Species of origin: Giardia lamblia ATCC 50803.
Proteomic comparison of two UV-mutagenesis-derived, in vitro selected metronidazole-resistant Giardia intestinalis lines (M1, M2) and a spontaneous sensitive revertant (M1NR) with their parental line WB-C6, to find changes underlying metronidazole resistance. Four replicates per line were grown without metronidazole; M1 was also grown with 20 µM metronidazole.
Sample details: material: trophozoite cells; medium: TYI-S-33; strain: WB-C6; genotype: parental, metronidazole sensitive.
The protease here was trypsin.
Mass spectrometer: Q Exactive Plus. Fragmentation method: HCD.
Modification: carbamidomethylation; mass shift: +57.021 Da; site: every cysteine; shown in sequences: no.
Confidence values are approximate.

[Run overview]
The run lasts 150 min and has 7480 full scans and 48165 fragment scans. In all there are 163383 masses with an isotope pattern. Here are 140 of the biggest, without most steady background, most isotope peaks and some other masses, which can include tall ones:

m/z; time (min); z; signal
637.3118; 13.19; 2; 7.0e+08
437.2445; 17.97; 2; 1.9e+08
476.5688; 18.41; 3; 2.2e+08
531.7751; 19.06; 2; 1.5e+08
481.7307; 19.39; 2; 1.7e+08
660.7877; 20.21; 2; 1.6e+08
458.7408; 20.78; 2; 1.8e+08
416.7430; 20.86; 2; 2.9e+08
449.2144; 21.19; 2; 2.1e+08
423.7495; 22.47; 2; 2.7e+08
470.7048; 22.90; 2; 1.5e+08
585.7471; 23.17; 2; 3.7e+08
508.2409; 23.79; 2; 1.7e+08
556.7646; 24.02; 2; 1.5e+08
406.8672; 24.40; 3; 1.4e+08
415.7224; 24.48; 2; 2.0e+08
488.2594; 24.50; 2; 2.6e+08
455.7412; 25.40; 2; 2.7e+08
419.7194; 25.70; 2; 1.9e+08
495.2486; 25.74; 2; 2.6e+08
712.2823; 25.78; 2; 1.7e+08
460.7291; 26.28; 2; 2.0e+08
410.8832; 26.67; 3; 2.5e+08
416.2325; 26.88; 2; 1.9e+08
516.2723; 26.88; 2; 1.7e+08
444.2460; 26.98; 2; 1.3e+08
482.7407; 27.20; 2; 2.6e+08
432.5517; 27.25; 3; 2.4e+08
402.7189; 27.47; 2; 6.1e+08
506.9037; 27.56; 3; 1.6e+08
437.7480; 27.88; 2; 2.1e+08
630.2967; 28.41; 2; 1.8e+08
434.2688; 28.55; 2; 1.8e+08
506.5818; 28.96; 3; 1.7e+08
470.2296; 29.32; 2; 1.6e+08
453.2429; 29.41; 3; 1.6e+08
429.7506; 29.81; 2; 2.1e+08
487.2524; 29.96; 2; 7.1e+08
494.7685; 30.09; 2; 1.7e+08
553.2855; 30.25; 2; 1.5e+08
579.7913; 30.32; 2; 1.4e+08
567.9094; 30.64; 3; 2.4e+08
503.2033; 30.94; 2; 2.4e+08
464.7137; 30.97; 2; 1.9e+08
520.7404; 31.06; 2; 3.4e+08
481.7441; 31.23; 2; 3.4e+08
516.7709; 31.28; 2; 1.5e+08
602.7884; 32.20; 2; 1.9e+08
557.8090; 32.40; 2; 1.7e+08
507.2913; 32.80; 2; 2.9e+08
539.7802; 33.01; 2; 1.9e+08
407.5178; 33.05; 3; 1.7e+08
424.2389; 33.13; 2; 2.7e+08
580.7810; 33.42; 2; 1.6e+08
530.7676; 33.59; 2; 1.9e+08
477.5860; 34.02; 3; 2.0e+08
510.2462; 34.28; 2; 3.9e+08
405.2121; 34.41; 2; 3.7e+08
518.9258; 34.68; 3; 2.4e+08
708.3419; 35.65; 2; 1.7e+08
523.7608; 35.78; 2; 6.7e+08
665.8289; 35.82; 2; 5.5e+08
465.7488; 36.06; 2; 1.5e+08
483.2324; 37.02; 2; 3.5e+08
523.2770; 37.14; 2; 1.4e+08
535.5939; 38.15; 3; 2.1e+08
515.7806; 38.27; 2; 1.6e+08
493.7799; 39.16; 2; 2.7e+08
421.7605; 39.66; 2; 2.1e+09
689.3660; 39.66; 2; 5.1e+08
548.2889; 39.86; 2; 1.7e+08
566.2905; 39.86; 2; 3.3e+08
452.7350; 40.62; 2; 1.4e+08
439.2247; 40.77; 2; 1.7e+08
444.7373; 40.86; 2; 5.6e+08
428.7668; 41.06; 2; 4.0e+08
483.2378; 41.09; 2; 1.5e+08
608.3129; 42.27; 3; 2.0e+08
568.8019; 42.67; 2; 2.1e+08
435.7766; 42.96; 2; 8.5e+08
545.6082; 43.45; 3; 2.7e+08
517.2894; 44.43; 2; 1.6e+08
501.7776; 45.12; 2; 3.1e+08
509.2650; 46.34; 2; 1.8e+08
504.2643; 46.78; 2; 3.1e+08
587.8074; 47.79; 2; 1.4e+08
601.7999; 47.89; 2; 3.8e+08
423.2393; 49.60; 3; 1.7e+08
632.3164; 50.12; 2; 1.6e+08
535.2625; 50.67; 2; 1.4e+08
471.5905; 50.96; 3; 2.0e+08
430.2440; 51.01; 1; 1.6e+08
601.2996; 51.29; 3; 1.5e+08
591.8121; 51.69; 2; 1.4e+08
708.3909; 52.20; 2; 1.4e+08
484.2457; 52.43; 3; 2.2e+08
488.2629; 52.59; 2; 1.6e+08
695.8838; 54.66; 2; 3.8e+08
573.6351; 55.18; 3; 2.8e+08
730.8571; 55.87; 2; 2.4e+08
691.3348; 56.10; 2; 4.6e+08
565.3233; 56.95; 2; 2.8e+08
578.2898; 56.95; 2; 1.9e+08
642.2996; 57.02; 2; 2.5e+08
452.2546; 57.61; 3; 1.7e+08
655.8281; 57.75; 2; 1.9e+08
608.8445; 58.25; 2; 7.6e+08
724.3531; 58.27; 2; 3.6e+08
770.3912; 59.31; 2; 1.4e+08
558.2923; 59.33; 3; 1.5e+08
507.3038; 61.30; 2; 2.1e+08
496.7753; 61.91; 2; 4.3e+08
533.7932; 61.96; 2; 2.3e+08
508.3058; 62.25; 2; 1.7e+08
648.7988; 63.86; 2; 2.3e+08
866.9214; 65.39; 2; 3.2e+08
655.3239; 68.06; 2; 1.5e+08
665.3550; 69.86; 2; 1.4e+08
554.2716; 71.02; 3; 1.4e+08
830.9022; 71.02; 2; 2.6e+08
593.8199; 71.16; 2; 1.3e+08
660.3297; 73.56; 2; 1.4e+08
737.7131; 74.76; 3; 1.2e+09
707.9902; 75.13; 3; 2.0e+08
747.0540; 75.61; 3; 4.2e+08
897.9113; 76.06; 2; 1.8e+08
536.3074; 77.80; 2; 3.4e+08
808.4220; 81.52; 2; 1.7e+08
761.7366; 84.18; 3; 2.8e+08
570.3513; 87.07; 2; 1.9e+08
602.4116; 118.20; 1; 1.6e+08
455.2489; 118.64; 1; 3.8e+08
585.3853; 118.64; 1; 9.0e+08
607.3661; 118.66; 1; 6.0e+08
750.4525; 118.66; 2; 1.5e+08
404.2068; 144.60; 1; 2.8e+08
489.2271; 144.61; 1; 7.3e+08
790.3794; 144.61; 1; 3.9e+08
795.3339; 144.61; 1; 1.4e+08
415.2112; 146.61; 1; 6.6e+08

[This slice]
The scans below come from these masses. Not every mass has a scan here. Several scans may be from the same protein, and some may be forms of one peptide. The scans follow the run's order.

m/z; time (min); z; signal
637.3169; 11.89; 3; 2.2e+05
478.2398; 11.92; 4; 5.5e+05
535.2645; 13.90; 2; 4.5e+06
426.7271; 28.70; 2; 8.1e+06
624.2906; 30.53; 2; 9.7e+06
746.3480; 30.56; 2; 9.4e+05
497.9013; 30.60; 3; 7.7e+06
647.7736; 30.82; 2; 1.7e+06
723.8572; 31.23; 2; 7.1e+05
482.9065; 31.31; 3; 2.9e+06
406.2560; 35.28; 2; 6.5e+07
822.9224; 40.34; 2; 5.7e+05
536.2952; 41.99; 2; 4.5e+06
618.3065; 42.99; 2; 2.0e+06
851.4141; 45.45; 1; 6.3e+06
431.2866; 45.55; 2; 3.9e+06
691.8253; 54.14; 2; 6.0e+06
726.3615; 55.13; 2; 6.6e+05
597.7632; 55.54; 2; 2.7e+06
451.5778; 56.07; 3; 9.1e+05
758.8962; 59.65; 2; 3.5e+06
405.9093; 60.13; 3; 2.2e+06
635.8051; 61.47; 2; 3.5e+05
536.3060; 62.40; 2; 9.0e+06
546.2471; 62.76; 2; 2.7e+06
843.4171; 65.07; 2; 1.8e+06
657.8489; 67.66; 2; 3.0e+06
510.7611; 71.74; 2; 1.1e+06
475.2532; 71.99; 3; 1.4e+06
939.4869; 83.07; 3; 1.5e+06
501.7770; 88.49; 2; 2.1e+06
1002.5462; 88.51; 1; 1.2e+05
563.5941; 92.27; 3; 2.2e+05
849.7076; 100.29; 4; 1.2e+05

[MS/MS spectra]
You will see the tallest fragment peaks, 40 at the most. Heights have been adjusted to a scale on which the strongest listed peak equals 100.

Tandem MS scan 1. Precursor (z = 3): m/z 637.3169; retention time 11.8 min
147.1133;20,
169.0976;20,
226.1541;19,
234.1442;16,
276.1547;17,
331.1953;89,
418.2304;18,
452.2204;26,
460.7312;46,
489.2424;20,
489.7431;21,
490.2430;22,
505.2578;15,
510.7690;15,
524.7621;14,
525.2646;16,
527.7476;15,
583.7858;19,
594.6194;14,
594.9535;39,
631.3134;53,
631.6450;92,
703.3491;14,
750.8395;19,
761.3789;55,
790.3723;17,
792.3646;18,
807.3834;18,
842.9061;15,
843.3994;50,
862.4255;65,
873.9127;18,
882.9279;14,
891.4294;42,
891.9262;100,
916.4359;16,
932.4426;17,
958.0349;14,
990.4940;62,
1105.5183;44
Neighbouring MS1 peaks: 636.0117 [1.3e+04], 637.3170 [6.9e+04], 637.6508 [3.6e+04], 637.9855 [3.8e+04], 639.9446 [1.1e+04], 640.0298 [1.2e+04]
Labelled peaks:
ion	m/z
y(1)	147.1133
int PA	169.0976
b(2)	226.1541
y(2)	234.1442
y(3)	331.1953
y(4)	418.2304
b(9)-17^2	452.2204
b(9)^2	460.7312
b(10)^2	489.2424
b(10)^2 isotope	489.7431
b(10)^2 2nd isotope	490.2430
y(5)	505.2578
b(11)^2	524.7621
b(11)^2 isotope	525.2646
y(19)^3	594.6194
p-18^3	631.3134
p-17^3	631.6450
b(15)^2	703.3491
y(16)^2	750.8395
y(8)	761.3789
b(17)^2	790.3723
y(17)^2	807.3834
y(18)^2	842.9061
y(9)	862.4255
b(19)-17^2	873.9127
y(19)-17^2	882.9279
y(19)^2	891.4294
y(10)-17	916.4359
y(11)	990.4940
y(12)	1105.5183
What it could be:
- KPALGSNHDGATGAQSSPSK, very strong
From: FixW protein (GL50803_0023888, A8B3R0)

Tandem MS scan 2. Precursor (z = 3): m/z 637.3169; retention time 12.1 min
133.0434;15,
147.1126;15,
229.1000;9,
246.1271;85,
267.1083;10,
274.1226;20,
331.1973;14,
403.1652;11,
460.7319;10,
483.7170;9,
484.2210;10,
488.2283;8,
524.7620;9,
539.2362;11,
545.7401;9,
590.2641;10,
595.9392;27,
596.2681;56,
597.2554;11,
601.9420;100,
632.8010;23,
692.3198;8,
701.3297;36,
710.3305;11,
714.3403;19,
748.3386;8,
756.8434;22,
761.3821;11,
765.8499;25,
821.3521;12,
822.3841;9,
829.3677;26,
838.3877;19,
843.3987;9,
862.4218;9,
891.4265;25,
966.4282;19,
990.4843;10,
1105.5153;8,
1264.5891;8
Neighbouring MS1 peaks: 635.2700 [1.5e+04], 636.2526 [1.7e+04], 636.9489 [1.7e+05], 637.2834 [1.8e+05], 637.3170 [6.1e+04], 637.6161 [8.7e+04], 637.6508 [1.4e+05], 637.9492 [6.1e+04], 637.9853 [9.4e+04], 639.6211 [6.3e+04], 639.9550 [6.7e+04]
The same precursor as scan 1 and at about the same time. Shared peaks include that scan's b(11)^2, y(1), y(3), y(8), y(9), y(11), y(12) and y(19)^2.
Labelled peaks:
ion	m/z
y(1)	147.1126
y(3)	331.1973
b(9)^2	460.7319
b(11)^2	524.7620
y(8)	761.3821
y(9)	862.4218
y(19)^2	891.4265
y(11)	990.4843
y(12)	1105.5153
What it could be:
- KPALGSNHDGATGAQSSPSK, strong
From: FixW protein (GL50803_0023888, A8B3R0)

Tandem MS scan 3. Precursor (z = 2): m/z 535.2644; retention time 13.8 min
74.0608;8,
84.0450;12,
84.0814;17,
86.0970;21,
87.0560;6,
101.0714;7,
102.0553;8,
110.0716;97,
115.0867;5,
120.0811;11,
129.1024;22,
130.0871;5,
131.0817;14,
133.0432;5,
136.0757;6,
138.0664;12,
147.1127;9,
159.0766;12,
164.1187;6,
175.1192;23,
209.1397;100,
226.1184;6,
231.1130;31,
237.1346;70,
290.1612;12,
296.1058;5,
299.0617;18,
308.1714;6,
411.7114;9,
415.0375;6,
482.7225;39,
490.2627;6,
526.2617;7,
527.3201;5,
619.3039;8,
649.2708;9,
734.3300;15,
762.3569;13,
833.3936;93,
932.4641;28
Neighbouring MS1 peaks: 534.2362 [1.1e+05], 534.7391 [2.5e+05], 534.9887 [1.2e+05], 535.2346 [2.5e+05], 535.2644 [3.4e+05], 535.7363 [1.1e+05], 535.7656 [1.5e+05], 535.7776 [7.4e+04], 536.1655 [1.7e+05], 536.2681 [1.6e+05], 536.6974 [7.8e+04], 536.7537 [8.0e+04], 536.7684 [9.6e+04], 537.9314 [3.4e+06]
Labelled peaks:
ion	m/z
imm(E-18)	84.0450
imm(L/I)	86.0970
imm(N)	87.0560
imm(E)	102.0553
imm(H)	110.0716
imm(C(cam))	133.0432
y(1)	175.1192
a(2)	209.1397
b(2)	237.1346
b(3)-18	290.1612
b(3)	308.1714
p-18^2	526.2617
y(5)	649.2708
y(6)	762.3569
y(7)	833.3936
y(8)	932.4641
What it could be:
- HVAINCAER, very strong
From: Axonemal dynein light chain (GL50803_0013273, A8BRI7)

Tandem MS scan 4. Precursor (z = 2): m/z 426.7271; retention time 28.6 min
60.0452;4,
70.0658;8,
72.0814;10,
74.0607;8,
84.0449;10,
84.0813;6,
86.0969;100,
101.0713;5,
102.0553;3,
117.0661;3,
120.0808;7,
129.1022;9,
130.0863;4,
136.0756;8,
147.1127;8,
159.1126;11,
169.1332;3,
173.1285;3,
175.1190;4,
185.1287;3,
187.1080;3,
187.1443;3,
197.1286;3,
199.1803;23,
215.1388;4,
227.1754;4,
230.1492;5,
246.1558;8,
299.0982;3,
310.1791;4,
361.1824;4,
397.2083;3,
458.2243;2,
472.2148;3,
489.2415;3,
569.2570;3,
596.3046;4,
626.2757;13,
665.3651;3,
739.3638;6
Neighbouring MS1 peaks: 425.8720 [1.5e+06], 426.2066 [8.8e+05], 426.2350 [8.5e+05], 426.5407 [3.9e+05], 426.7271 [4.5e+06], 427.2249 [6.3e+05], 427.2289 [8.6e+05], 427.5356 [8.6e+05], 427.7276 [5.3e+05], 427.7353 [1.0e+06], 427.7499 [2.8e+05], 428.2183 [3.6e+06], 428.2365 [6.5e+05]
Labelled peaks:
ion	m/z
imm(S)	60.0452
imm(K-17)	84.0813
imm(L/I)	86.0969
y(1)-18	129.1022
y(1)-17	130.0863
imm(Y)	136.0756
y(1)	147.1127
a(2)	199.1803
b(2)	227.1754
y(2)	310.1791
y(6)-18^2	361.1824
y(3)	397.2083
y(5)	626.2757
y(6)	739.3638
What it could be:
- LLNDSYK, very strong
From: FixW protein (GL50803_0023888, A8B3R0)

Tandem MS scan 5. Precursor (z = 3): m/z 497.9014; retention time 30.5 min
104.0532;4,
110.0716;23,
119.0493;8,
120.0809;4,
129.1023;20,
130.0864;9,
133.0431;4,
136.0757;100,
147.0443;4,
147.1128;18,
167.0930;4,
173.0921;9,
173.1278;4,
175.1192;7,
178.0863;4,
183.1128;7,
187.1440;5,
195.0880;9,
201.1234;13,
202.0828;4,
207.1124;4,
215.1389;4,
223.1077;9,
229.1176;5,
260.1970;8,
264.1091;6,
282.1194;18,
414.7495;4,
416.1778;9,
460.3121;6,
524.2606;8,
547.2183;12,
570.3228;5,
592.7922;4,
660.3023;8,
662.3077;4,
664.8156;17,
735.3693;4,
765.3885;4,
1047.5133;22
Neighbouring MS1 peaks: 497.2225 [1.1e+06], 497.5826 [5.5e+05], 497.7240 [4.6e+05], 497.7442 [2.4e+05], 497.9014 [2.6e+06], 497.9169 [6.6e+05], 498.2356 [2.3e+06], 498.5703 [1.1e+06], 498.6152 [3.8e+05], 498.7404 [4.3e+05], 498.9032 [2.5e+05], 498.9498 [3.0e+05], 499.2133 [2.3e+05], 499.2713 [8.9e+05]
Labelled peaks:
ion	m/z
imm(H)	110.0716
y(1)-18	129.1023
y(1)-17	130.0864
imm(C(cam))	133.0431
imm(Y)	136.0757
y(1)	147.1128
int GH-28	167.0930
int SI-28	173.1278
int SI-18	183.1128
y(3)^2	187.1440
int GH	195.0880
int SI	201.1234
a(2)	223.1077
y(2)	260.1970
int SGH-18	264.1091
int SGH	282.1194
y(4)	460.3121
y(9)^2	524.2606
y(10)^2	592.7922
y(12)^2	664.8156
y(6)	735.3693
y(9)	1047.5133
What it could be:
- YSGHPSQCDSILK, very strong
From: FixW protein (GL50803_0023888, A8B3R0)

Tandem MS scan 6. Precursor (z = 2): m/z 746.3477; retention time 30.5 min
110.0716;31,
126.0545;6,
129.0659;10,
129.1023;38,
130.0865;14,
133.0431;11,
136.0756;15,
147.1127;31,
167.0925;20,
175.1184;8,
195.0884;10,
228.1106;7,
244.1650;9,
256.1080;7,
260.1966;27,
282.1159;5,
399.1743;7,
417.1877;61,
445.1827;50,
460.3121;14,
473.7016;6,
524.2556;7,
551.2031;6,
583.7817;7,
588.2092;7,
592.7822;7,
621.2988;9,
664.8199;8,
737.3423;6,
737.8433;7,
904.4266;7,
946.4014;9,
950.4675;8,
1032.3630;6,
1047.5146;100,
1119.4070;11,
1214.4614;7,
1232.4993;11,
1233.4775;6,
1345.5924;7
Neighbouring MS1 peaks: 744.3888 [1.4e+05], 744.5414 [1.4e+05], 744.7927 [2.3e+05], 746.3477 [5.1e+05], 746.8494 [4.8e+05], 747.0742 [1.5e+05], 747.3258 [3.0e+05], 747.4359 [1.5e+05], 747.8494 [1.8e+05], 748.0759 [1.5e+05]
The same neutral mass as scan 5, at another charge and at about the same time. Shared peaks include that scan's y(1), y(2), y(4), y(9), y(9)^2, y(10)^2 and y(12)^2.
Labelled peaks:
ion	m/z
imm(H)	110.0716
y(1)-18	129.1023
y(1)-17	130.0865
imm(C(cam))	133.0431
imm(Y)	136.0756
y(1)	147.1127
int GH-28	167.0925
int GH	195.0884
y(2)	260.1966
a(4)	417.1877
b(4)	445.1827
y(4)	460.3121
y(9)^2	524.2556
b(10)-18^2	551.2031
y(10)-18^2	583.7817
int PSQCD	588.2092
y(10)^2	592.7822
y(11)^2	621.2988
y(12)^2	664.8199
p-18^2	737.3423
p-17^2	737.8433
y(8)	950.4675
y(9)	1047.5146
b(10)	1119.4070
b(11)	1232.4993
b(12)	1345.5924
What it could be:
- YSGHPSQCDSILK, very strong
From: FixW protein (GL50803_0023888, A8B3R0)

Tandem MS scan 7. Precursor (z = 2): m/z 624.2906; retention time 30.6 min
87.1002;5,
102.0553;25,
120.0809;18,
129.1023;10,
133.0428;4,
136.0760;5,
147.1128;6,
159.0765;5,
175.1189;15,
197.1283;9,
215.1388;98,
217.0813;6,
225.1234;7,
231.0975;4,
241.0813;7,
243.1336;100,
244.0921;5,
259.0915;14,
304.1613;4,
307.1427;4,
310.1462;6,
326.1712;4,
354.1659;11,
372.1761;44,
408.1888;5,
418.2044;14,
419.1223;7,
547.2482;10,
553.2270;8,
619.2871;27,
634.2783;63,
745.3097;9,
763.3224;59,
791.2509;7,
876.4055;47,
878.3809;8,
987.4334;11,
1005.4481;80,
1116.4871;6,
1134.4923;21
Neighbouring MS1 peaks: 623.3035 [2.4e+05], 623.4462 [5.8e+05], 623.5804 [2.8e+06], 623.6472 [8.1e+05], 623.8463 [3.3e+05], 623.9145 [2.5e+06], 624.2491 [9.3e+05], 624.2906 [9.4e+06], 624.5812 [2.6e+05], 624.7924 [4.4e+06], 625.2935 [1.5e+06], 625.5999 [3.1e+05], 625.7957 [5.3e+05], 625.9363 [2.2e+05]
Labelled peaks:
ion	m/z
imm(E)	102.0553
y(1)	175.1189
a(2)	215.1388
int ES	217.0813
b(2)-18	225.1234
int EE-28	231.0975
int EE-18	241.0813
b(2)	243.1336
int EN	244.0921
int EE	259.0915
y(2)	304.1613
b(3)-18	354.1659
b(3)	372.1761
y(3)	418.2044
y(4)	547.2482
y(5)	634.2783
y(6)-18	745.3097
y(6)	763.3224
y(7)	876.4055
y(8)-18	987.4334
y(8)	1005.4481
y(9)-18	1116.4871
y(9)	1134.4923
What it could be:
- IEELESENER, very strong
From: Axonemal dynein light chain (GL50803_0013273, A8BRI7)

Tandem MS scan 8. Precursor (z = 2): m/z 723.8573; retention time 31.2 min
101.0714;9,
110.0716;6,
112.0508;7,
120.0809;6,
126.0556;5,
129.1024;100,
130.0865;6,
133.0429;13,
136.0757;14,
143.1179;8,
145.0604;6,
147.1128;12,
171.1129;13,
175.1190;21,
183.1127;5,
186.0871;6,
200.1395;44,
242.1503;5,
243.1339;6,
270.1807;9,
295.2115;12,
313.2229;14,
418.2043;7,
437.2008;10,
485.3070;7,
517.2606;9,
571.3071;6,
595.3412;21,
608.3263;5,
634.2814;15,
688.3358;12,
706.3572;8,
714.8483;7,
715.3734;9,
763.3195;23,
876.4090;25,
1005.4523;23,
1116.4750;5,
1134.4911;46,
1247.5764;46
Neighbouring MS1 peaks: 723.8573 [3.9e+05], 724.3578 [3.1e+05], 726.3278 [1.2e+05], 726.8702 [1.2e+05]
Compared with scan 7, the neutral mass is about 199.13 Da heavier. The peaks in common include that scan's y(1), y(3), y(5), y(6), y(7), y(8) and y(9). Shifted by that mass: that scan's b(3) to 571.3071 (b(5) here).
Labelled peaks:
ion	m/z
y(1)	175.1190
b(2)-17	183.1127
b(2)	200.1395
int IE	243.1339
b(3)-18	295.2115
b(3)	313.2229
y(3)	418.2043
b(5)	571.3071
y(5)	634.2814
y(11)^2	688.3358
p-18^2	714.8483
y(6)	763.3195
y(7)	876.4090
y(8)	1005.4523
y(9)-18	1116.4750
y(9)	1134.4911
y(10)	1247.5764
What it could be:
- AKIEELESENER, very strong
From: Axonemal dynein light chain (GL50803_0013273, A8BRI7)

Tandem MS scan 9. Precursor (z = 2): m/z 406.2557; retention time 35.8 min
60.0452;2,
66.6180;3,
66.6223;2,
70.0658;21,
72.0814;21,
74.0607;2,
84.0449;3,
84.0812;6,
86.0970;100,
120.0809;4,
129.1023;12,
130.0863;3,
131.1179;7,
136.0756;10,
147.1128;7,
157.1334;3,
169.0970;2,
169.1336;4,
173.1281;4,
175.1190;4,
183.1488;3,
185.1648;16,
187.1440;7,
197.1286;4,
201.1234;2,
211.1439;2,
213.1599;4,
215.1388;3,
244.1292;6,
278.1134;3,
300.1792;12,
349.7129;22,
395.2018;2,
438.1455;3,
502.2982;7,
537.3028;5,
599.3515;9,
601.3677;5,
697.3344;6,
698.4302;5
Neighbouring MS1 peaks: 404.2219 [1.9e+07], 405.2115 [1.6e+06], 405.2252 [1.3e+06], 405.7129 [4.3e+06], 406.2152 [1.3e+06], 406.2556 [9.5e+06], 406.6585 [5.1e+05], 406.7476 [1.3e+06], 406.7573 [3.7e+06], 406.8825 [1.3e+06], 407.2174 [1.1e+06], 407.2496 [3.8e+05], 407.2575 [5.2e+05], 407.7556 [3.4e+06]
Labelled peaks:
ion	m/z
imm(P)	70.0658
imm(V)	72.0814
imm(Q-17)	84.0449
imm(K-17)	84.0812
imm(L/I)	86.0970
y(1)-18	129.1023
y(1)-17	130.0863
y(1)	147.1128
int PV-28	169.1336
a(2)	183.1488
int PV	197.1286
b(2)	211.1439
y(6)^2	349.7129
y(4)	502.2982
y(5)	601.3677
What it could be:
- LPVNLQK, moderate
From: FixW protein (GL50803_0023888, A8B3R0), if the peptide is right

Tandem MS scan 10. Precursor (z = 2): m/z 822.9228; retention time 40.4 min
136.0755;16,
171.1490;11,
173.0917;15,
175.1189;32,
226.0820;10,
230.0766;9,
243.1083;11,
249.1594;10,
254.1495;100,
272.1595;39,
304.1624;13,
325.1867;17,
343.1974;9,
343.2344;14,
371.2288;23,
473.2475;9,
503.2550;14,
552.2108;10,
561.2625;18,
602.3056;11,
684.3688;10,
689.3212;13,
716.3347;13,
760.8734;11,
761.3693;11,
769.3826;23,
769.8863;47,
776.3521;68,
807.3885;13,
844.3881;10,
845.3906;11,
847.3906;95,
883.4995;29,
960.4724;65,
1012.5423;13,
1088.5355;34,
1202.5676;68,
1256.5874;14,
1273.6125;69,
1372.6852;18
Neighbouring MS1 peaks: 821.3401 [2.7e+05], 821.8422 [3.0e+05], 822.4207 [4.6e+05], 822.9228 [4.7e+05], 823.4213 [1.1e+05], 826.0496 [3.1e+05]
Labelled peaks:
ion	m/z
b(2)	173.0917
y(1)	175.1189
int NQ	243.1083
b(3)-18	254.1495
b(3)	272.1595
y(2)	304.1624
a(4)	343.2344
b(4)	371.2288
y(4)	561.2625
b(7)	684.3688
y(5)	689.3212
y(6)	776.3521
y(7)	847.3906
y(8)	960.4724
y(9)	1088.5355
y(10)	1202.5676
y(11)-17	1256.5874
y(11)	1273.6125
y(12)	1372.6852
What it could be:
- ATVVANQLASQQEER with an M+1 precursor, very strong
From: Ankyrin repeat protein 3 (GL50803_004383, A8BPT7)

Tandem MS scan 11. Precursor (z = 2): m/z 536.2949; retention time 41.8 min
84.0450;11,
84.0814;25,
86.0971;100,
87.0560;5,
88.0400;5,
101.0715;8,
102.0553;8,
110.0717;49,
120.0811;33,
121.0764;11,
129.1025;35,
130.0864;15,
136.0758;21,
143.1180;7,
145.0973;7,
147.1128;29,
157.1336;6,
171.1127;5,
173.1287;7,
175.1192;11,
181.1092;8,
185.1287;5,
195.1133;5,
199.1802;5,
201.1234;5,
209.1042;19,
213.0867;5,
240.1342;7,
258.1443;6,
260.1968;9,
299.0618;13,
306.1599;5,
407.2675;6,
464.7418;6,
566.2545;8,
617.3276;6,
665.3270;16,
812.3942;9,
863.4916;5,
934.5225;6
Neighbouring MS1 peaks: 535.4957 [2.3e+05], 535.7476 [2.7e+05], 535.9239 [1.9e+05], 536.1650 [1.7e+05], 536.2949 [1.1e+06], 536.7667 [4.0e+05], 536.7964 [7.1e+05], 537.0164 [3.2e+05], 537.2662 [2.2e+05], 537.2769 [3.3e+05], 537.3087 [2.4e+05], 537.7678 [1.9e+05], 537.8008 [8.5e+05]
Labelled peaks:
ion	m/z
imm(E-18)	84.0450
imm(K-17)	84.0814
imm(L/I)	86.0971
imm(E)	102.0553
imm(H)	110.0717
imm(F)	120.0811
y(1)-18	129.1025
y(1)-17	130.0864
y(1)	147.1128
a(2)	181.1092
b(2)	209.1042
y(2)	260.1968
y(3)	407.2675
b(5)	566.2545
b(6)	665.3270
b(7)	812.3942
y(7)	863.4916
y(8)	934.5225
What it could be:
- HAEEVVFLK, very strong
From: Axonemal dynein light chain (GL50803_0013273, A8BRI7)

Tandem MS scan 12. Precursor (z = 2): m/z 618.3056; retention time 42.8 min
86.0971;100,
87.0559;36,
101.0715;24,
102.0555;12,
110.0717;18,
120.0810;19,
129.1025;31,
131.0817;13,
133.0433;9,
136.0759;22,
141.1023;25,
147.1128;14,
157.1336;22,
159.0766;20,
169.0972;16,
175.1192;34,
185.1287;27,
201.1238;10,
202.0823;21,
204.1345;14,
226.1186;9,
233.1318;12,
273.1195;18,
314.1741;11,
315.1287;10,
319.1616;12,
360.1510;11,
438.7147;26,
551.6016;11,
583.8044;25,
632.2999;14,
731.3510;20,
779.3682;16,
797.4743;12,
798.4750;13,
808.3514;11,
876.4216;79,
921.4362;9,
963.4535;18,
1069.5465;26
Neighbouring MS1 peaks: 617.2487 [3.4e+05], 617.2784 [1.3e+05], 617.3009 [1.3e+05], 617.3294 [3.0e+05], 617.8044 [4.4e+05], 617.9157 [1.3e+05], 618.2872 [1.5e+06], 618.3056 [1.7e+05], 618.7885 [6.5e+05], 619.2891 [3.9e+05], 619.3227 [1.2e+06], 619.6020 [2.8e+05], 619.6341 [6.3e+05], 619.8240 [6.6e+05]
Labelled peaks:
ion	m/z
imm(L/I)	86.0971
imm(Q)	101.0715
imm(E)	102.0555
y(1)-18	129.1025
y(1)	147.1128
a(2)	157.1336
b(2)	185.1287
b(3)	314.1741
y(7)	808.3514
y(8)	921.4362
What it could be:
- IAELEEQMGSK with an M+1 precursor, moderate
From: Ankyrin repeat protein 3 (GL50803_004383, A8BPT7), if the peptide is right

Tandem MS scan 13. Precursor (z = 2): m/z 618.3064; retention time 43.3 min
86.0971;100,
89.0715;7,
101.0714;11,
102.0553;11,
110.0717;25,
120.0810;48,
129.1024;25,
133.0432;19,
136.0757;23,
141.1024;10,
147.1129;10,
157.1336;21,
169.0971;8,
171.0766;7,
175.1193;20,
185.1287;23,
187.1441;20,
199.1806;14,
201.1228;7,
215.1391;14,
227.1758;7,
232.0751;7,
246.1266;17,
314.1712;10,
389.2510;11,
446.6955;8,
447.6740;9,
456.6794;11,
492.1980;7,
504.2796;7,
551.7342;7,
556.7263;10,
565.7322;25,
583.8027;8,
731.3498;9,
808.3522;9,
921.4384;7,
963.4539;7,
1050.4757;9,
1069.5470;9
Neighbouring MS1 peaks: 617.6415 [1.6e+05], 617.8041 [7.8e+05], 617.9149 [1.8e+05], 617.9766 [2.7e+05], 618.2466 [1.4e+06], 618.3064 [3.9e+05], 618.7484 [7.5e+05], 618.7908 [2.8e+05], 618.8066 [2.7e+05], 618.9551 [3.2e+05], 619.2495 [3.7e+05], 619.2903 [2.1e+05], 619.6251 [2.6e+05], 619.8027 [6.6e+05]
Labelled peaks:
ion	m/z
imm(L/I)	86.0971
imm(Q)	101.0714
imm(E)	102.0553
y(1)-18	129.1024
y(1)	147.1129
a(2)	157.1336
b(2)	185.1287
b(3)	314.1712
y(7)	808.3522
y(8)	921.4384
y(9)	1050.4757
What it could be:
- IAELEEQMGSK with an M+1 precursor, moderate
From: Ankyrin repeat protein 3 (GL50803_004383, A8BPT7), if the peptide is right

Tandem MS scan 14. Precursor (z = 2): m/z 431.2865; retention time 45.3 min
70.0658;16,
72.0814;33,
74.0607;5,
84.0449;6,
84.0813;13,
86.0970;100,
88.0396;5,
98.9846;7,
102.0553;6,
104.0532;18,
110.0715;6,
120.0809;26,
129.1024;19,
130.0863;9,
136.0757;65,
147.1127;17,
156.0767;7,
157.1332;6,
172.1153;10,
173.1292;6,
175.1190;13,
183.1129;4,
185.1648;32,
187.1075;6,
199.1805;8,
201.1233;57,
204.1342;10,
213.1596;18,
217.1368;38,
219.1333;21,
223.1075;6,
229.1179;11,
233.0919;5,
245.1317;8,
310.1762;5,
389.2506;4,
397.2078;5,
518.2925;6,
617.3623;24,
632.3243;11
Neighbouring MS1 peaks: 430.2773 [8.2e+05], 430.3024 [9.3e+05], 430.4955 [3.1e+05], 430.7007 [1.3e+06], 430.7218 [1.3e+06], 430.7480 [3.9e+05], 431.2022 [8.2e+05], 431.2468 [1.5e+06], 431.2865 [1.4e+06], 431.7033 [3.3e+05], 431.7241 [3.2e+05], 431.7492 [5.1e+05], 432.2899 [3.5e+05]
Labelled peaks: no ion series assigned
What it could be: unidentified

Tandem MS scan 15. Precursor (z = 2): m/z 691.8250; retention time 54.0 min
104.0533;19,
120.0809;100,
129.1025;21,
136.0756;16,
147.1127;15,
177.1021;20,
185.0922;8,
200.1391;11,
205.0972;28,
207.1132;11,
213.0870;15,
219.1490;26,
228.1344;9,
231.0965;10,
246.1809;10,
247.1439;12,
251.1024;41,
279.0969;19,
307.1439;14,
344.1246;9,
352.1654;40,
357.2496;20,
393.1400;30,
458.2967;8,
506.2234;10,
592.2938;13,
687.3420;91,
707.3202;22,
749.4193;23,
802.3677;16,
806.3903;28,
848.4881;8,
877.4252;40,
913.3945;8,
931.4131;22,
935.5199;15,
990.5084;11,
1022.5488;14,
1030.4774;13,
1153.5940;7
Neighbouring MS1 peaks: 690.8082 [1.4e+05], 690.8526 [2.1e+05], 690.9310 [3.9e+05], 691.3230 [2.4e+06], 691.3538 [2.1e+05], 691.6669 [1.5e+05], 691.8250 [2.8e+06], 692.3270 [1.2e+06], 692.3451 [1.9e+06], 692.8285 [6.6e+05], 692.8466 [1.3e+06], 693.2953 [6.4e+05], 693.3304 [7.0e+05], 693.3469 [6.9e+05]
Labelled peaks:
ion	m/z
y(1)-18	129.1025
imm(Y)	136.0756
y(1)	147.1127
y(2)	246.1809
a(2)	251.1024
b(2)	279.0969
b(3)	393.1400
b(4)	506.2234
y(6)	592.2938
y(7)	707.3202
y(8)	806.3903
y(9)	877.4252
y(10)	990.5084
What it could be:
- DYNLAVDSSGDVK, very strong
From: FixW protein (GL50803_0023888, A8B3R0)
Likely interfering peptide: ETMSSVYQTPLK (2+), giving b(2) 231.0965, y(3) 357.2496, y(4) 458.2967, y(6) 749.4193, y(7) 848.4881, y(8) 935.5199, y(9) 1022.5488, y(10) 1153.5940

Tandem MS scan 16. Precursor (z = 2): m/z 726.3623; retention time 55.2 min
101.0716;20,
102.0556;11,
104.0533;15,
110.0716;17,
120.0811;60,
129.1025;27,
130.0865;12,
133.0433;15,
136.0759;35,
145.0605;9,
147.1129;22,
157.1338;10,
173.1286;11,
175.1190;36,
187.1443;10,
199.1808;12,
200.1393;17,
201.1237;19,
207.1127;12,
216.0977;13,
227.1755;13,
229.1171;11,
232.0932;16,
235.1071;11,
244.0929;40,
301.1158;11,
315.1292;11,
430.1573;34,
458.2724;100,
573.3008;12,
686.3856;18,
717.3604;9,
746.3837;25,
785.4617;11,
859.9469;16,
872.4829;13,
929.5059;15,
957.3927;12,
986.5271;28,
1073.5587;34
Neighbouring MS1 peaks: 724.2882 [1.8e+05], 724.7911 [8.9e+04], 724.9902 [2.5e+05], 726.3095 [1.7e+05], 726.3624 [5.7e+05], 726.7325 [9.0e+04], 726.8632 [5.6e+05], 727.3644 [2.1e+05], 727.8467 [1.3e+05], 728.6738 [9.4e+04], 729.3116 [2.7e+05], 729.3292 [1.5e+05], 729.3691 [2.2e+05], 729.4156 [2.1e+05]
Labelled peaks:
ion	m/z
imm(F)	120.0811
b(2)	145.0605
y(1)	175.1190
int ID-28	201.1237
int SF-28	207.1127
int ID	229.1171
b(3)	232.0932
int SF	235.1071
y(4)	458.2724
y(5)	573.3008
y(6)	686.3856
p-18^2	717.3604
y(8)	872.4829
y(9)	929.5059
y(10)	986.5271
y(11)	1073.5587
What it could be:
- SGSFSGGSVIDPSVR, very strong
From: Uncharacterized protein (GL50803_008627, A8BY70)

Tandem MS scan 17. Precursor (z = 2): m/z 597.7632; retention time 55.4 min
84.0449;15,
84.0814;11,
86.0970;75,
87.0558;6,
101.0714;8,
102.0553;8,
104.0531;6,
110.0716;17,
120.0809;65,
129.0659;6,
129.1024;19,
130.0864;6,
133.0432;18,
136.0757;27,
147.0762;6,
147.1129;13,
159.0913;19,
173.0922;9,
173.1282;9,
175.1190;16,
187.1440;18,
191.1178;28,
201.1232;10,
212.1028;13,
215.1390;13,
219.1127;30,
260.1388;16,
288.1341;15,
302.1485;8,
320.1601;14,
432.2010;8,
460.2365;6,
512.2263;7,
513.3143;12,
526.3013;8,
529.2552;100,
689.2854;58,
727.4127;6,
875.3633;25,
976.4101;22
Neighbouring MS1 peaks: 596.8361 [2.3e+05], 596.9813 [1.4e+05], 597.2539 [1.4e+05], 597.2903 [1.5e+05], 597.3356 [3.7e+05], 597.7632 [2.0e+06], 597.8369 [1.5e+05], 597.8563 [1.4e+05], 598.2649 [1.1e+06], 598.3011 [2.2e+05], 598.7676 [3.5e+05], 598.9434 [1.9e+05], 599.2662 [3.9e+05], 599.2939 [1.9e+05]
Labelled peaks:
ion	m/z
imm(F)	120.0809
imm(C(cam))	133.0432
imm(W)	159.0913
int AT	173.0922
y(1)	175.1190
a(2)	191.1178
b(2)	219.1127
int TW-28	260.1388
int TW	288.1341
b(3)-18	302.1485
b(3)	320.1601
y(3)	432.2010
y(4)-17	512.2263
y(4)	529.2552
y(5)	689.2854
y(6)	875.3633
y(7)	976.4101
What it could be:
- FATWCPPCR, very strong
From: FixW protein (GL50803_0023888, A8B3R0)

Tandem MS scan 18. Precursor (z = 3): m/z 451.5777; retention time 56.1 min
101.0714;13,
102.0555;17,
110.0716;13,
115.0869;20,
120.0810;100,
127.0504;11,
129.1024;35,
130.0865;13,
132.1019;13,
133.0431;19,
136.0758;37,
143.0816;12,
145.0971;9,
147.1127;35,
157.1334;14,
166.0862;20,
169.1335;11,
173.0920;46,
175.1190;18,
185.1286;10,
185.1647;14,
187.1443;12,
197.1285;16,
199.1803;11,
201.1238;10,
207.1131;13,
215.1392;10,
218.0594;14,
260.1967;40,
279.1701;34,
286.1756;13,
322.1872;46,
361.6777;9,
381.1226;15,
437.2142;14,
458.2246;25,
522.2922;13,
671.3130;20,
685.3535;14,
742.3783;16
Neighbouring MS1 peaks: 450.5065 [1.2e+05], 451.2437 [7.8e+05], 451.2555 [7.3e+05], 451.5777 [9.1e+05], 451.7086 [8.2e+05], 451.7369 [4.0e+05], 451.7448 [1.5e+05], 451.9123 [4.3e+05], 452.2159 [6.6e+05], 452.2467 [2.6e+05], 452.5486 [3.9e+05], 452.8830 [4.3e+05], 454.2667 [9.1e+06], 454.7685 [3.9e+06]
Labelled peaks:
ion	m/z
imm(H)	110.0716
a(2)	115.0869
y(1)-18	129.1024
y(1)-17	130.0865
b(2)	143.0816
y(1)	147.1127
y(2)-17	201.1238
What it could be:
- AAITDDLNALHAK, weak
From: Uncharacterized protein (GL50803_0011487, A8BGU6), if the peptide is right

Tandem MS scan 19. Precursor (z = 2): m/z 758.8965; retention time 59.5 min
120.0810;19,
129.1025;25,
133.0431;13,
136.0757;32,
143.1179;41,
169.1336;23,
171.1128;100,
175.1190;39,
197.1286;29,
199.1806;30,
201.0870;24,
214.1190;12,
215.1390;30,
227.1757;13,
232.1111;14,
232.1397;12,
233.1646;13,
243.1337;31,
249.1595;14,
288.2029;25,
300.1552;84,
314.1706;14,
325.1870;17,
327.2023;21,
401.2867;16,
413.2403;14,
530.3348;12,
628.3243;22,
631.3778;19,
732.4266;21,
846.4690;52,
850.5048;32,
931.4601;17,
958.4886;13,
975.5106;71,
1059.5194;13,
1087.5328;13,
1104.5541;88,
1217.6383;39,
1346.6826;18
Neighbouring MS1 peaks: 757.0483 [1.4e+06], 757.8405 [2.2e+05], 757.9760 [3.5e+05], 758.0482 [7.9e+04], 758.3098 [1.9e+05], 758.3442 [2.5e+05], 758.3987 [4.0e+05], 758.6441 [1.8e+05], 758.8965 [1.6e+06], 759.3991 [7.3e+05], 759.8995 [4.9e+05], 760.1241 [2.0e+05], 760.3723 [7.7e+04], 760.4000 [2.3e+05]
Labelled peaks:
ion	m/z
a(2)	143.1179
b(2)	171.1128
y(1)	175.1190
int II-28	199.1806
int AE	201.0870
int EL-28	215.1390
int II	227.1757
int EL	243.1337
y(2)	288.2029
b(3)	300.1552
int AEL	314.1706
y(3)	401.2867
b(4)	413.2403
y(4)	530.3348
y(5)	631.3778
y(6)	732.4266
y(7)	846.4690
y(8)-17	958.4886
y(8)	975.5106
y(9)-17	1087.5328
y(9)	1104.5541
y(10)	1217.6383
y(11)	1346.6826
What it could be:
- VAELEENTTEIIR, very strong
From: Ankyrin repeat protein 3 (GL50803_004383, A8BPT7)

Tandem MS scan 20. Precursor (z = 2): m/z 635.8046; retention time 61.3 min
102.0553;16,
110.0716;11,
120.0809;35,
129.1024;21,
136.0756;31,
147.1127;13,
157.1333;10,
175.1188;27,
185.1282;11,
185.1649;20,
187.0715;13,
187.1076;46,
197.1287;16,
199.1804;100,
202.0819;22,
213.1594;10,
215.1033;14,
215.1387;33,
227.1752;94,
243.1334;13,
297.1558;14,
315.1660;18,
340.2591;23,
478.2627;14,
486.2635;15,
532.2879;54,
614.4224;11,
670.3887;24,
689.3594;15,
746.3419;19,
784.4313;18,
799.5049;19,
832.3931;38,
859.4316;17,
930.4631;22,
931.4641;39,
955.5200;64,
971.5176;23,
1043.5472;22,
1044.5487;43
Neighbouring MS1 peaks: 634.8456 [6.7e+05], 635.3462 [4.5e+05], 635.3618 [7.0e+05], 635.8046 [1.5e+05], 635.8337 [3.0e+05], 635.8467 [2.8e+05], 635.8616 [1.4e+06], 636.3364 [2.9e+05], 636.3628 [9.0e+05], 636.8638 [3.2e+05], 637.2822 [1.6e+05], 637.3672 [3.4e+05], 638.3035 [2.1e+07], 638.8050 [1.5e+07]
Labelled peaks:
ion	m/z
imm(E)	102.0553
y(1)	175.1188
y(6)	689.3594
y(7)-18	784.4313
What it could be:
- [Gln->pyro-Glu]-QNNELSAELNR, weak
From: Ankyrin repeat protein 3 (GL50803_004383, A8BPT7), if the peptide is right

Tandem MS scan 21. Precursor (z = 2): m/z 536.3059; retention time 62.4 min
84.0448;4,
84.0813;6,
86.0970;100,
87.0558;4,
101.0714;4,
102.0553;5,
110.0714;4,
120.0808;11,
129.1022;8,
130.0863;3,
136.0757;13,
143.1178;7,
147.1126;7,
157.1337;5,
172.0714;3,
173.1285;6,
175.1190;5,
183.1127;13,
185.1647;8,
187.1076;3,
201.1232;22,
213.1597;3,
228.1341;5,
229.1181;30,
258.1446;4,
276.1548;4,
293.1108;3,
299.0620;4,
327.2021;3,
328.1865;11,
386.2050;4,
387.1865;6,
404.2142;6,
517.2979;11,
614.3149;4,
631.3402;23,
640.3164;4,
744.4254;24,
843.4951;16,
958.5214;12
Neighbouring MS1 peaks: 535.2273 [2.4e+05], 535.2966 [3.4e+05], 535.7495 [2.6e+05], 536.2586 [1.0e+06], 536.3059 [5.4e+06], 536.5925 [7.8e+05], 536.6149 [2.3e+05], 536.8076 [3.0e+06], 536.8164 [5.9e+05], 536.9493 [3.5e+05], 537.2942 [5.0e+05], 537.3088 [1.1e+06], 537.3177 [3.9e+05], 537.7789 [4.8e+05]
Labelled peaks:
ion	m/z
imm(E-18)	84.0448
imm(K-17)	84.0813
imm(L/I)	86.0970
imm(N)	87.0558
imm(Q)	101.0714
imm(E)	102.0553
y(1)-18	129.1022
y(1)-17	130.0863
y(1)	147.1126
int VL-28	185.1647
a(2)	201.1232
int VL	213.1597
int LN	228.1341
b(2)	229.1181
y(2)-18	258.1446
y(2)	276.1548
int VLN	327.2021
b(3)	328.1865
y(3)-18	386.2050
y(3)-17	387.1865
y(3)	404.2142
y(4)	517.2979
y(5)-17	614.3149
y(5)	631.3402
y(6)	744.4254
y(7)	843.4951
y(8)	958.5214
What it could be:
- LDVLNLQEK, very strong
From: Axonemal dynein light chain (GL50803_0013273, A8BRI7)

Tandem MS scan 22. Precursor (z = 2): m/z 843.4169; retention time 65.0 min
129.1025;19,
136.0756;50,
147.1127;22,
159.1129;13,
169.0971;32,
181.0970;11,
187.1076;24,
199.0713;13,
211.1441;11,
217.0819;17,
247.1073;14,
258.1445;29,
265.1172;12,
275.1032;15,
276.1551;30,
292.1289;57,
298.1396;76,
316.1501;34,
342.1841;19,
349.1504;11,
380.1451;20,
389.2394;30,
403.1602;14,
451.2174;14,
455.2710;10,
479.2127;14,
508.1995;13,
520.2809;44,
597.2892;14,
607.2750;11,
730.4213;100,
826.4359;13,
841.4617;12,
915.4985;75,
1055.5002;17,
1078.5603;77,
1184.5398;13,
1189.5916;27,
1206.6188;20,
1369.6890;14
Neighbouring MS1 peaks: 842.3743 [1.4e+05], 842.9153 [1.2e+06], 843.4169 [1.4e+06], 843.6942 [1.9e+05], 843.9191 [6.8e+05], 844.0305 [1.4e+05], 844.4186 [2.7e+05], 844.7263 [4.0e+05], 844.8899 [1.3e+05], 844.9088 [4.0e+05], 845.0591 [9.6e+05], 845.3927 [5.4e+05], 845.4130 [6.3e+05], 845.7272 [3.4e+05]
Labelled peaks:
ion	m/z
y(1)-18	129.1025
imm(Y)	136.0756
y(1)	147.1127
a(2)	159.1129
b(2)-18	169.0971
b(2)	187.1076
int SE-18	199.0713
int PI	211.1441
int SE	217.0819
y(2)-18	258.1445
y(2)	276.1551
int YQ	292.1289
b(3)-18	298.1396
b(3)	316.1501
int PIM	342.1841
int QYG	349.1504
int SEY	380.1451
y(3)	389.2394
a(4)	451.2174
int PIMI	455.2710
b(4)	479.2127
y(4)	520.2809
b(5)	607.2750
y(6)	730.4213
y(8)	915.4985
y(9)	1078.5603
y(10)-17	1189.5916
y(10)	1206.6188
y(11)	1369.6890
What it could be:
- VSEYQYGQPIMIEK with an M+1 precursor, very strong
From: FixW protein (GL50803_0023888, A8B3R0)

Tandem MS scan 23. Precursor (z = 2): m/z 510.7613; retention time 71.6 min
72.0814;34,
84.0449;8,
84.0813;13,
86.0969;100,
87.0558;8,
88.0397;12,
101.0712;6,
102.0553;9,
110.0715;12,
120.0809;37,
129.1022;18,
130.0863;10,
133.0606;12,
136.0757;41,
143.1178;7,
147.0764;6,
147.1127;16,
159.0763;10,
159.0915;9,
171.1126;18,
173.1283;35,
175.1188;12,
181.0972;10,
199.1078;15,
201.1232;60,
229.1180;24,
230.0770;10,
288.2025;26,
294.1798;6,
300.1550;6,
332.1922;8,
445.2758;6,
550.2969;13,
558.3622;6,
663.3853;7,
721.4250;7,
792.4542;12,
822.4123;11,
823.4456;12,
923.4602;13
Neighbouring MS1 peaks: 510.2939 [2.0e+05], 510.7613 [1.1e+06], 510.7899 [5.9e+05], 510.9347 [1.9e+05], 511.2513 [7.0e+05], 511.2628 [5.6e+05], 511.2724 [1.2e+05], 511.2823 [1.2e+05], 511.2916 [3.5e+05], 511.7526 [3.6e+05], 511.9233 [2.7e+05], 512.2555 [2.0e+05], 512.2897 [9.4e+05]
Labelled peaks:
ion	m/z
imm(V)	72.0814
imm(Q-17)	84.0449
imm(K-17)	84.0813
imm(D)	88.0397
imm(Q)	101.0712
imm(F)	120.0809
y(1)-18	129.1022
y(1)-17	130.0863
y(1)	147.1127
imm(W)	159.0915
a(2)	171.1126
b(2)-18	181.0972
b(2)	199.1078
y(2)	294.1798
y(6)	822.4123
y(7)	923.4602
What it could be:
- PTVQDWFK, very strong
From: Ankyrin repeat protein 3 (GL50803_004383, A8BPT7)

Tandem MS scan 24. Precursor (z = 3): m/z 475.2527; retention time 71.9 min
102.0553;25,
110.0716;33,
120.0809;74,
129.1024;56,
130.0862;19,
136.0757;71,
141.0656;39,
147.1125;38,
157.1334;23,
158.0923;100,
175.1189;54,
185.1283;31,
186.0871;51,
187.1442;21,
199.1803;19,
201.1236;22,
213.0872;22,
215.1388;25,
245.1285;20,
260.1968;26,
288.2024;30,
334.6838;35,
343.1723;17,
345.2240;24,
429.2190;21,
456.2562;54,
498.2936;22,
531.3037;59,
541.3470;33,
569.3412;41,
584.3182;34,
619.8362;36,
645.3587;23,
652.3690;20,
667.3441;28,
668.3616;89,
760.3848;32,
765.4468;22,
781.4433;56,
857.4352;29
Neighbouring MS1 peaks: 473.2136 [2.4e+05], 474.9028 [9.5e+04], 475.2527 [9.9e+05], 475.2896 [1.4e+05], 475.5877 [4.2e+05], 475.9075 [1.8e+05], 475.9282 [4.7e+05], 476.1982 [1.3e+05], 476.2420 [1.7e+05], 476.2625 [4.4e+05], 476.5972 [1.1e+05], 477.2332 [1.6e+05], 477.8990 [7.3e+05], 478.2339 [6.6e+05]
Labelled peaks:
ion	m/z
imm(H)	110.0716
a(2)	158.0923
y(1)	175.1189
b(2)	186.0871
int TL-28	187.1442
int TL	215.1388
y(5)^2	334.6838
y(3)	345.2240
y(8)^2	498.2936
y(4)	531.3037
y(10)^2	584.3182
y(11)^2	619.8362
y(5)	668.3616
y(6)	781.4433
What it could be:
- NAAGDTLLHWAVR, very strong
From: Ankyrin repeat protein 3 (GL50803_004383, A8BPT7)

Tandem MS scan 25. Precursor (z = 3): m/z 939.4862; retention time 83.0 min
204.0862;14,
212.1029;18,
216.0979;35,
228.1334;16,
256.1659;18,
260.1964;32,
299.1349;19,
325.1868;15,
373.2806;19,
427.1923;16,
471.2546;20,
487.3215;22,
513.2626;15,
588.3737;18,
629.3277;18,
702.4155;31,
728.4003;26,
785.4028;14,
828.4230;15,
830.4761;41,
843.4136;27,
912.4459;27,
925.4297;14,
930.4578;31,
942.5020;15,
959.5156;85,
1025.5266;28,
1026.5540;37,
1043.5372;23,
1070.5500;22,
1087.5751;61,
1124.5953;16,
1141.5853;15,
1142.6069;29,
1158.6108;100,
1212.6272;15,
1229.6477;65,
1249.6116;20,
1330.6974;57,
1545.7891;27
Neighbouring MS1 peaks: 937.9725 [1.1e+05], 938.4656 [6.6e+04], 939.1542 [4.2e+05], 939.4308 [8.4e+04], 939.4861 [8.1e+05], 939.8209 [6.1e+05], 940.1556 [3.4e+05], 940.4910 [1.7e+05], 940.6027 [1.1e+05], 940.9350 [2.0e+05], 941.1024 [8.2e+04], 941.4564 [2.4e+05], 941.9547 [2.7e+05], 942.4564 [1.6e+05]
Labelled peaks:
ion	m/z
int SQ	216.0979
int VQ	228.1334
b(3)	256.1659
y(2)	260.1964
b(4)-18	325.1868
y(3)	373.2806
b(5)	471.2546
y(4)	487.3215
y(5)	588.3737
b(7)	629.3277
y(6)	702.4155
b(8)	728.4003
y(15)-18^2	828.4230
y(7)	830.4761
b(9)	843.4136
b(10)-18	912.4459
b(10)	930.4578
y(8)	959.5156
b(11)-18	1025.5266
b(11)	1043.5372
y(9)-17	1070.5500
y(9)	1087.5751
b(12)-18	1124.5953
y(10)-17	1141.5853
b(12)	1142.6069
y(10)	1158.6108
y(11)-17	1212.6272
y(11)	1229.6477
y(12)	1330.6974
y(14)	1545.7891
What it could be:
- LAASQSAVDSLVQSQTAAQEQNTNLLK with an M+1 precursor, very strong
From: Ankyrin repeat protein 3 (GL50803_004383, A8BPT7)

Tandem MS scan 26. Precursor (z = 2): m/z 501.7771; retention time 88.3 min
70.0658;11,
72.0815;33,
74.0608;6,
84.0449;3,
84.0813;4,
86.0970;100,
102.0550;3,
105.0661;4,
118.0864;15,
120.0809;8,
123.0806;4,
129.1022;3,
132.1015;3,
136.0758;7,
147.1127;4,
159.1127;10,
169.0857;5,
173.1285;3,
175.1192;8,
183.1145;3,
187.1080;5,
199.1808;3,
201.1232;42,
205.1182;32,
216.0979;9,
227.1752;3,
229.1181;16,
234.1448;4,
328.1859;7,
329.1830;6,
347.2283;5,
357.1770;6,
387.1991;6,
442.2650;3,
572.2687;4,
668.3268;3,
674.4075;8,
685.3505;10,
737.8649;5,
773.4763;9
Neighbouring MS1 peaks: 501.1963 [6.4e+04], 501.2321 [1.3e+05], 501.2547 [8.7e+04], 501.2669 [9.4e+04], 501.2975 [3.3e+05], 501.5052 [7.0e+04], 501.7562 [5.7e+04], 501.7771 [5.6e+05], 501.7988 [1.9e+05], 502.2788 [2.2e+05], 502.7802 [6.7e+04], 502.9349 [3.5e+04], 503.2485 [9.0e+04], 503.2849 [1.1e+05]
Labelled peaks:
ion	m/z
imm(V)	72.0815
imm(E-18)	84.0449
imm(L/I)	86.0970
imm(E)	102.0550
y(1)	118.0864
int LS-28	173.1285
int LS-18	183.1145
y(2)-18	187.1080
int IL-28	199.1808
int LS	201.1232
y(2)	205.1182
b(2)	216.0979
int IL	227.1752
b(3)	329.1830
int LEN	357.1770
b(5)	572.2687
b(6)-17	668.3268
b(6)	685.3505
What it could be:
- SQLENILSV, very strong
From: Axonemal dynein light chain (GL50803_0013273, A8BRI7)
Likely interfering peptide: DLVDIVLSK (2+), giving y(1) 147.1127, b(2) 229.1181, y(2) 234.1448, b(3) 328.1859, y(3) 347.2283, y(6) 674.4075, y(7) 773.4763

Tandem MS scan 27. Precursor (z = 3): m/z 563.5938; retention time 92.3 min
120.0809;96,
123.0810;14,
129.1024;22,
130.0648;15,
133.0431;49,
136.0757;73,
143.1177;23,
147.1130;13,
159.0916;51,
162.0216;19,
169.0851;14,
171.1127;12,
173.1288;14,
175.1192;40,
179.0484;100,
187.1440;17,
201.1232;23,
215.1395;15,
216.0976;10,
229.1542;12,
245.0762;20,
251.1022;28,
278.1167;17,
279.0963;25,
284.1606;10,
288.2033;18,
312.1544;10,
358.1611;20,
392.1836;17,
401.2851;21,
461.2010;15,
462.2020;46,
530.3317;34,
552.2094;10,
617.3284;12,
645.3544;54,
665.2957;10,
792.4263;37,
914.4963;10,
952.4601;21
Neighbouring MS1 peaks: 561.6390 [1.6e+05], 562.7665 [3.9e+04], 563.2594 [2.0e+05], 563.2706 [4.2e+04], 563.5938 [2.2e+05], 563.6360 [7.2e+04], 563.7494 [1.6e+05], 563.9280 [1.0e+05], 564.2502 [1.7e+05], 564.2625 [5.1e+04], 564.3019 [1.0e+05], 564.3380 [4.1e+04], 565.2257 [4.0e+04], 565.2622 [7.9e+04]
Labelled peaks:
ion	m/z
imm(F)	120.0809
imm(C(cam))	133.0431
imm(Y)	136.0757
y(1)	175.1192
int SQ	216.0976
b(2)	245.0762
int YS	251.1022
y(2)	288.2033
b(3)	358.1611
int DIY	392.1836
y(3)	401.2851
y(4)	530.3317
y(5)	645.3544
y(6)	792.4263
y(7)	952.4601
What it could be:
- EDIYSQCFDELIR with an M+1 precursor, very strong
From: Axonemal dynein light chain (GL50803_0013273, A8BRI7)

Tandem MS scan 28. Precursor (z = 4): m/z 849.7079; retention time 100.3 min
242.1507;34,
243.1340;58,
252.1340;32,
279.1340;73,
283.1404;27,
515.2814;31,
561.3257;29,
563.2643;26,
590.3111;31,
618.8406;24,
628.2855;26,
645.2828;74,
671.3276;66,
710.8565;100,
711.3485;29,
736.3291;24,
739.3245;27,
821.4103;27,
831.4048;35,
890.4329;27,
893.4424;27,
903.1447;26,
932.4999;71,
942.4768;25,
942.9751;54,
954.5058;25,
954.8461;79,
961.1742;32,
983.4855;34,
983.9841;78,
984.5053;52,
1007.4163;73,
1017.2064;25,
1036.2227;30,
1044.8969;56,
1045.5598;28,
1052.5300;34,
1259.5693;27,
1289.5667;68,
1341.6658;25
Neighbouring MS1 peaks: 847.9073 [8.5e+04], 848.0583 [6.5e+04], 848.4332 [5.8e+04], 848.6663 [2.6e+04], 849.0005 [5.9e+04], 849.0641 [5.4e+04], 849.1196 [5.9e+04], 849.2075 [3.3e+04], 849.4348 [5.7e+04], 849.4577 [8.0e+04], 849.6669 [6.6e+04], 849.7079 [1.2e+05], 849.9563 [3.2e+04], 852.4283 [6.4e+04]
Labelled peaks: no ion series assigned
What it could be: no reliable match

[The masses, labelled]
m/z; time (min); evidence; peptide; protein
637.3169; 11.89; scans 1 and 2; KPALGSNHDGATGAQSSPSK; FixW protein (A8B3R0)
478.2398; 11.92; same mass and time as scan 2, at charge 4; KPALGSNHDGATGAQSSPSK; FixW protein (A8B3R0)
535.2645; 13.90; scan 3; HVAINCAER; Axonemal dynein light chain (A8BRI7)
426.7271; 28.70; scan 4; LLNDSYK; FixW protein (A8B3R0)
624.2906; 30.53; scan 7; IEELESENER; Axonemal dynein light chain (A8BRI7)
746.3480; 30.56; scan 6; YSGHPSQCDSILK; FixW protein (A8B3R0)
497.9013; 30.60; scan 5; YSGHPSQCDSILK; FixW protein (A8B3R0)
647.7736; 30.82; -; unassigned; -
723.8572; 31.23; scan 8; AKIEELESENER; Axonemal dynein light chain (A8BRI7)
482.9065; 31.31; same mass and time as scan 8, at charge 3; AKIEELESENER; Axonemal dynein light chain (A8BRI7)
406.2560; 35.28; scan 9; LPVNLQK (uncertain); FixW protein (A8B3R0), if the peptide is right
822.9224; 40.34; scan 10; ATVVANQLASQQEER with an M+1 precursor; Ankyrin repeat protein 3 (A8BPT7)
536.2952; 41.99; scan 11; HAEEVVFLK; Axonemal dynein light chain (A8BRI7)
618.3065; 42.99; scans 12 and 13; IAELEEQMGSK with an M+1 precursor (uncertain); Ankyrin repeat protein 3 (A8BPT7), if the peptide is right
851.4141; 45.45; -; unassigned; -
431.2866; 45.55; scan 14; unassigned; -
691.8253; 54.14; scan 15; DYNLAVDSSGDVK; FixW protein (A8B3R0)
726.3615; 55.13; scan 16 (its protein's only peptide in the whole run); SGSFSGGSVIDPSVR; Uncharacterized protein (A8BY70) (rests on one peptide)
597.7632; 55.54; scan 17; FATWCPPCR; FixW protein (A8B3R0)
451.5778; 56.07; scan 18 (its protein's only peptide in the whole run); AAITDDLNALHAK (uncertain); Uncharacterized protein (A8BGU6), if the peptide is right (rests on one peptide)
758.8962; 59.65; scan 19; VAELEENTTEIIR; Ankyrin repeat protein 3 (A8BPT7)
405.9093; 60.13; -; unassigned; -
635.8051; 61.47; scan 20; [Gln->pyro-Glu]-QNNELSAELNR (uncertain); Ankyrin repeat protein 3 (A8BPT7), if the peptide is right
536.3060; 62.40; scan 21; LDVLNLQEK; Axonemal dynein light chain (A8BRI7)
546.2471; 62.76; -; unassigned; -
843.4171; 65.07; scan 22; VSEYQYGQPIMIEK with an M+1 precursor; FixW protein (A8B3R0)
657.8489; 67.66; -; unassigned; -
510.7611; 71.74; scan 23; PTVQDWFK; Ankyrin repeat protein 3 (A8BPT7)
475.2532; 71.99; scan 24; NAAGDTLLHWAVR; Ankyrin repeat protein 3 (A8BPT7)
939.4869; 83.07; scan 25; LAASQSAVDSLVQSQTAAQEQNTNLLK with an M+1 precursor; Ankyrin repeat protein 3 (A8BPT7)
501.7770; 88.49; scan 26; SQLENILSV; Axonemal dynein light chain (A8BRI7)
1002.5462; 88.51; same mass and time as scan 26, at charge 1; SQLENILSV; Axonemal dynein light chain (A8BRI7)
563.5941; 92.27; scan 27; EDIYSQCFDELIR with an M+1 precursor; Axonemal dynein light chain (A8BRI7)
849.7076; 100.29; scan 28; unassigned; -

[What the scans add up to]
- Scans 1, 2, 4, 5, 6, 15, 17 and 22: 6 peptides of FixW protein (GL50803_0023888, A8B3R0). These scans cover residues 28-47, 74-96, 137-149 and 174-193 of its 211 residues. Scan 9 may belong here too.
- Scans 3, 7, 8, 11, 21, 26 and 27: 7 peptides of Axonemal dynein light chain (GL50803_0013273, A8BRI7). These scans cover residues 76-84, 104-125, 170-181, 211-219 and 227-235 of its 235 residues.
- Scans 10, 19, 23, 24 and 25: 5 peptides of Ankyrin repeat protein 3 (GL50803_004383, A8BPT7). These scans cover residues 2-9, 93-105, 348-360, 370-384 and 405-431 of its 785 residues. Scans 12, 13 and 20 may belong here too.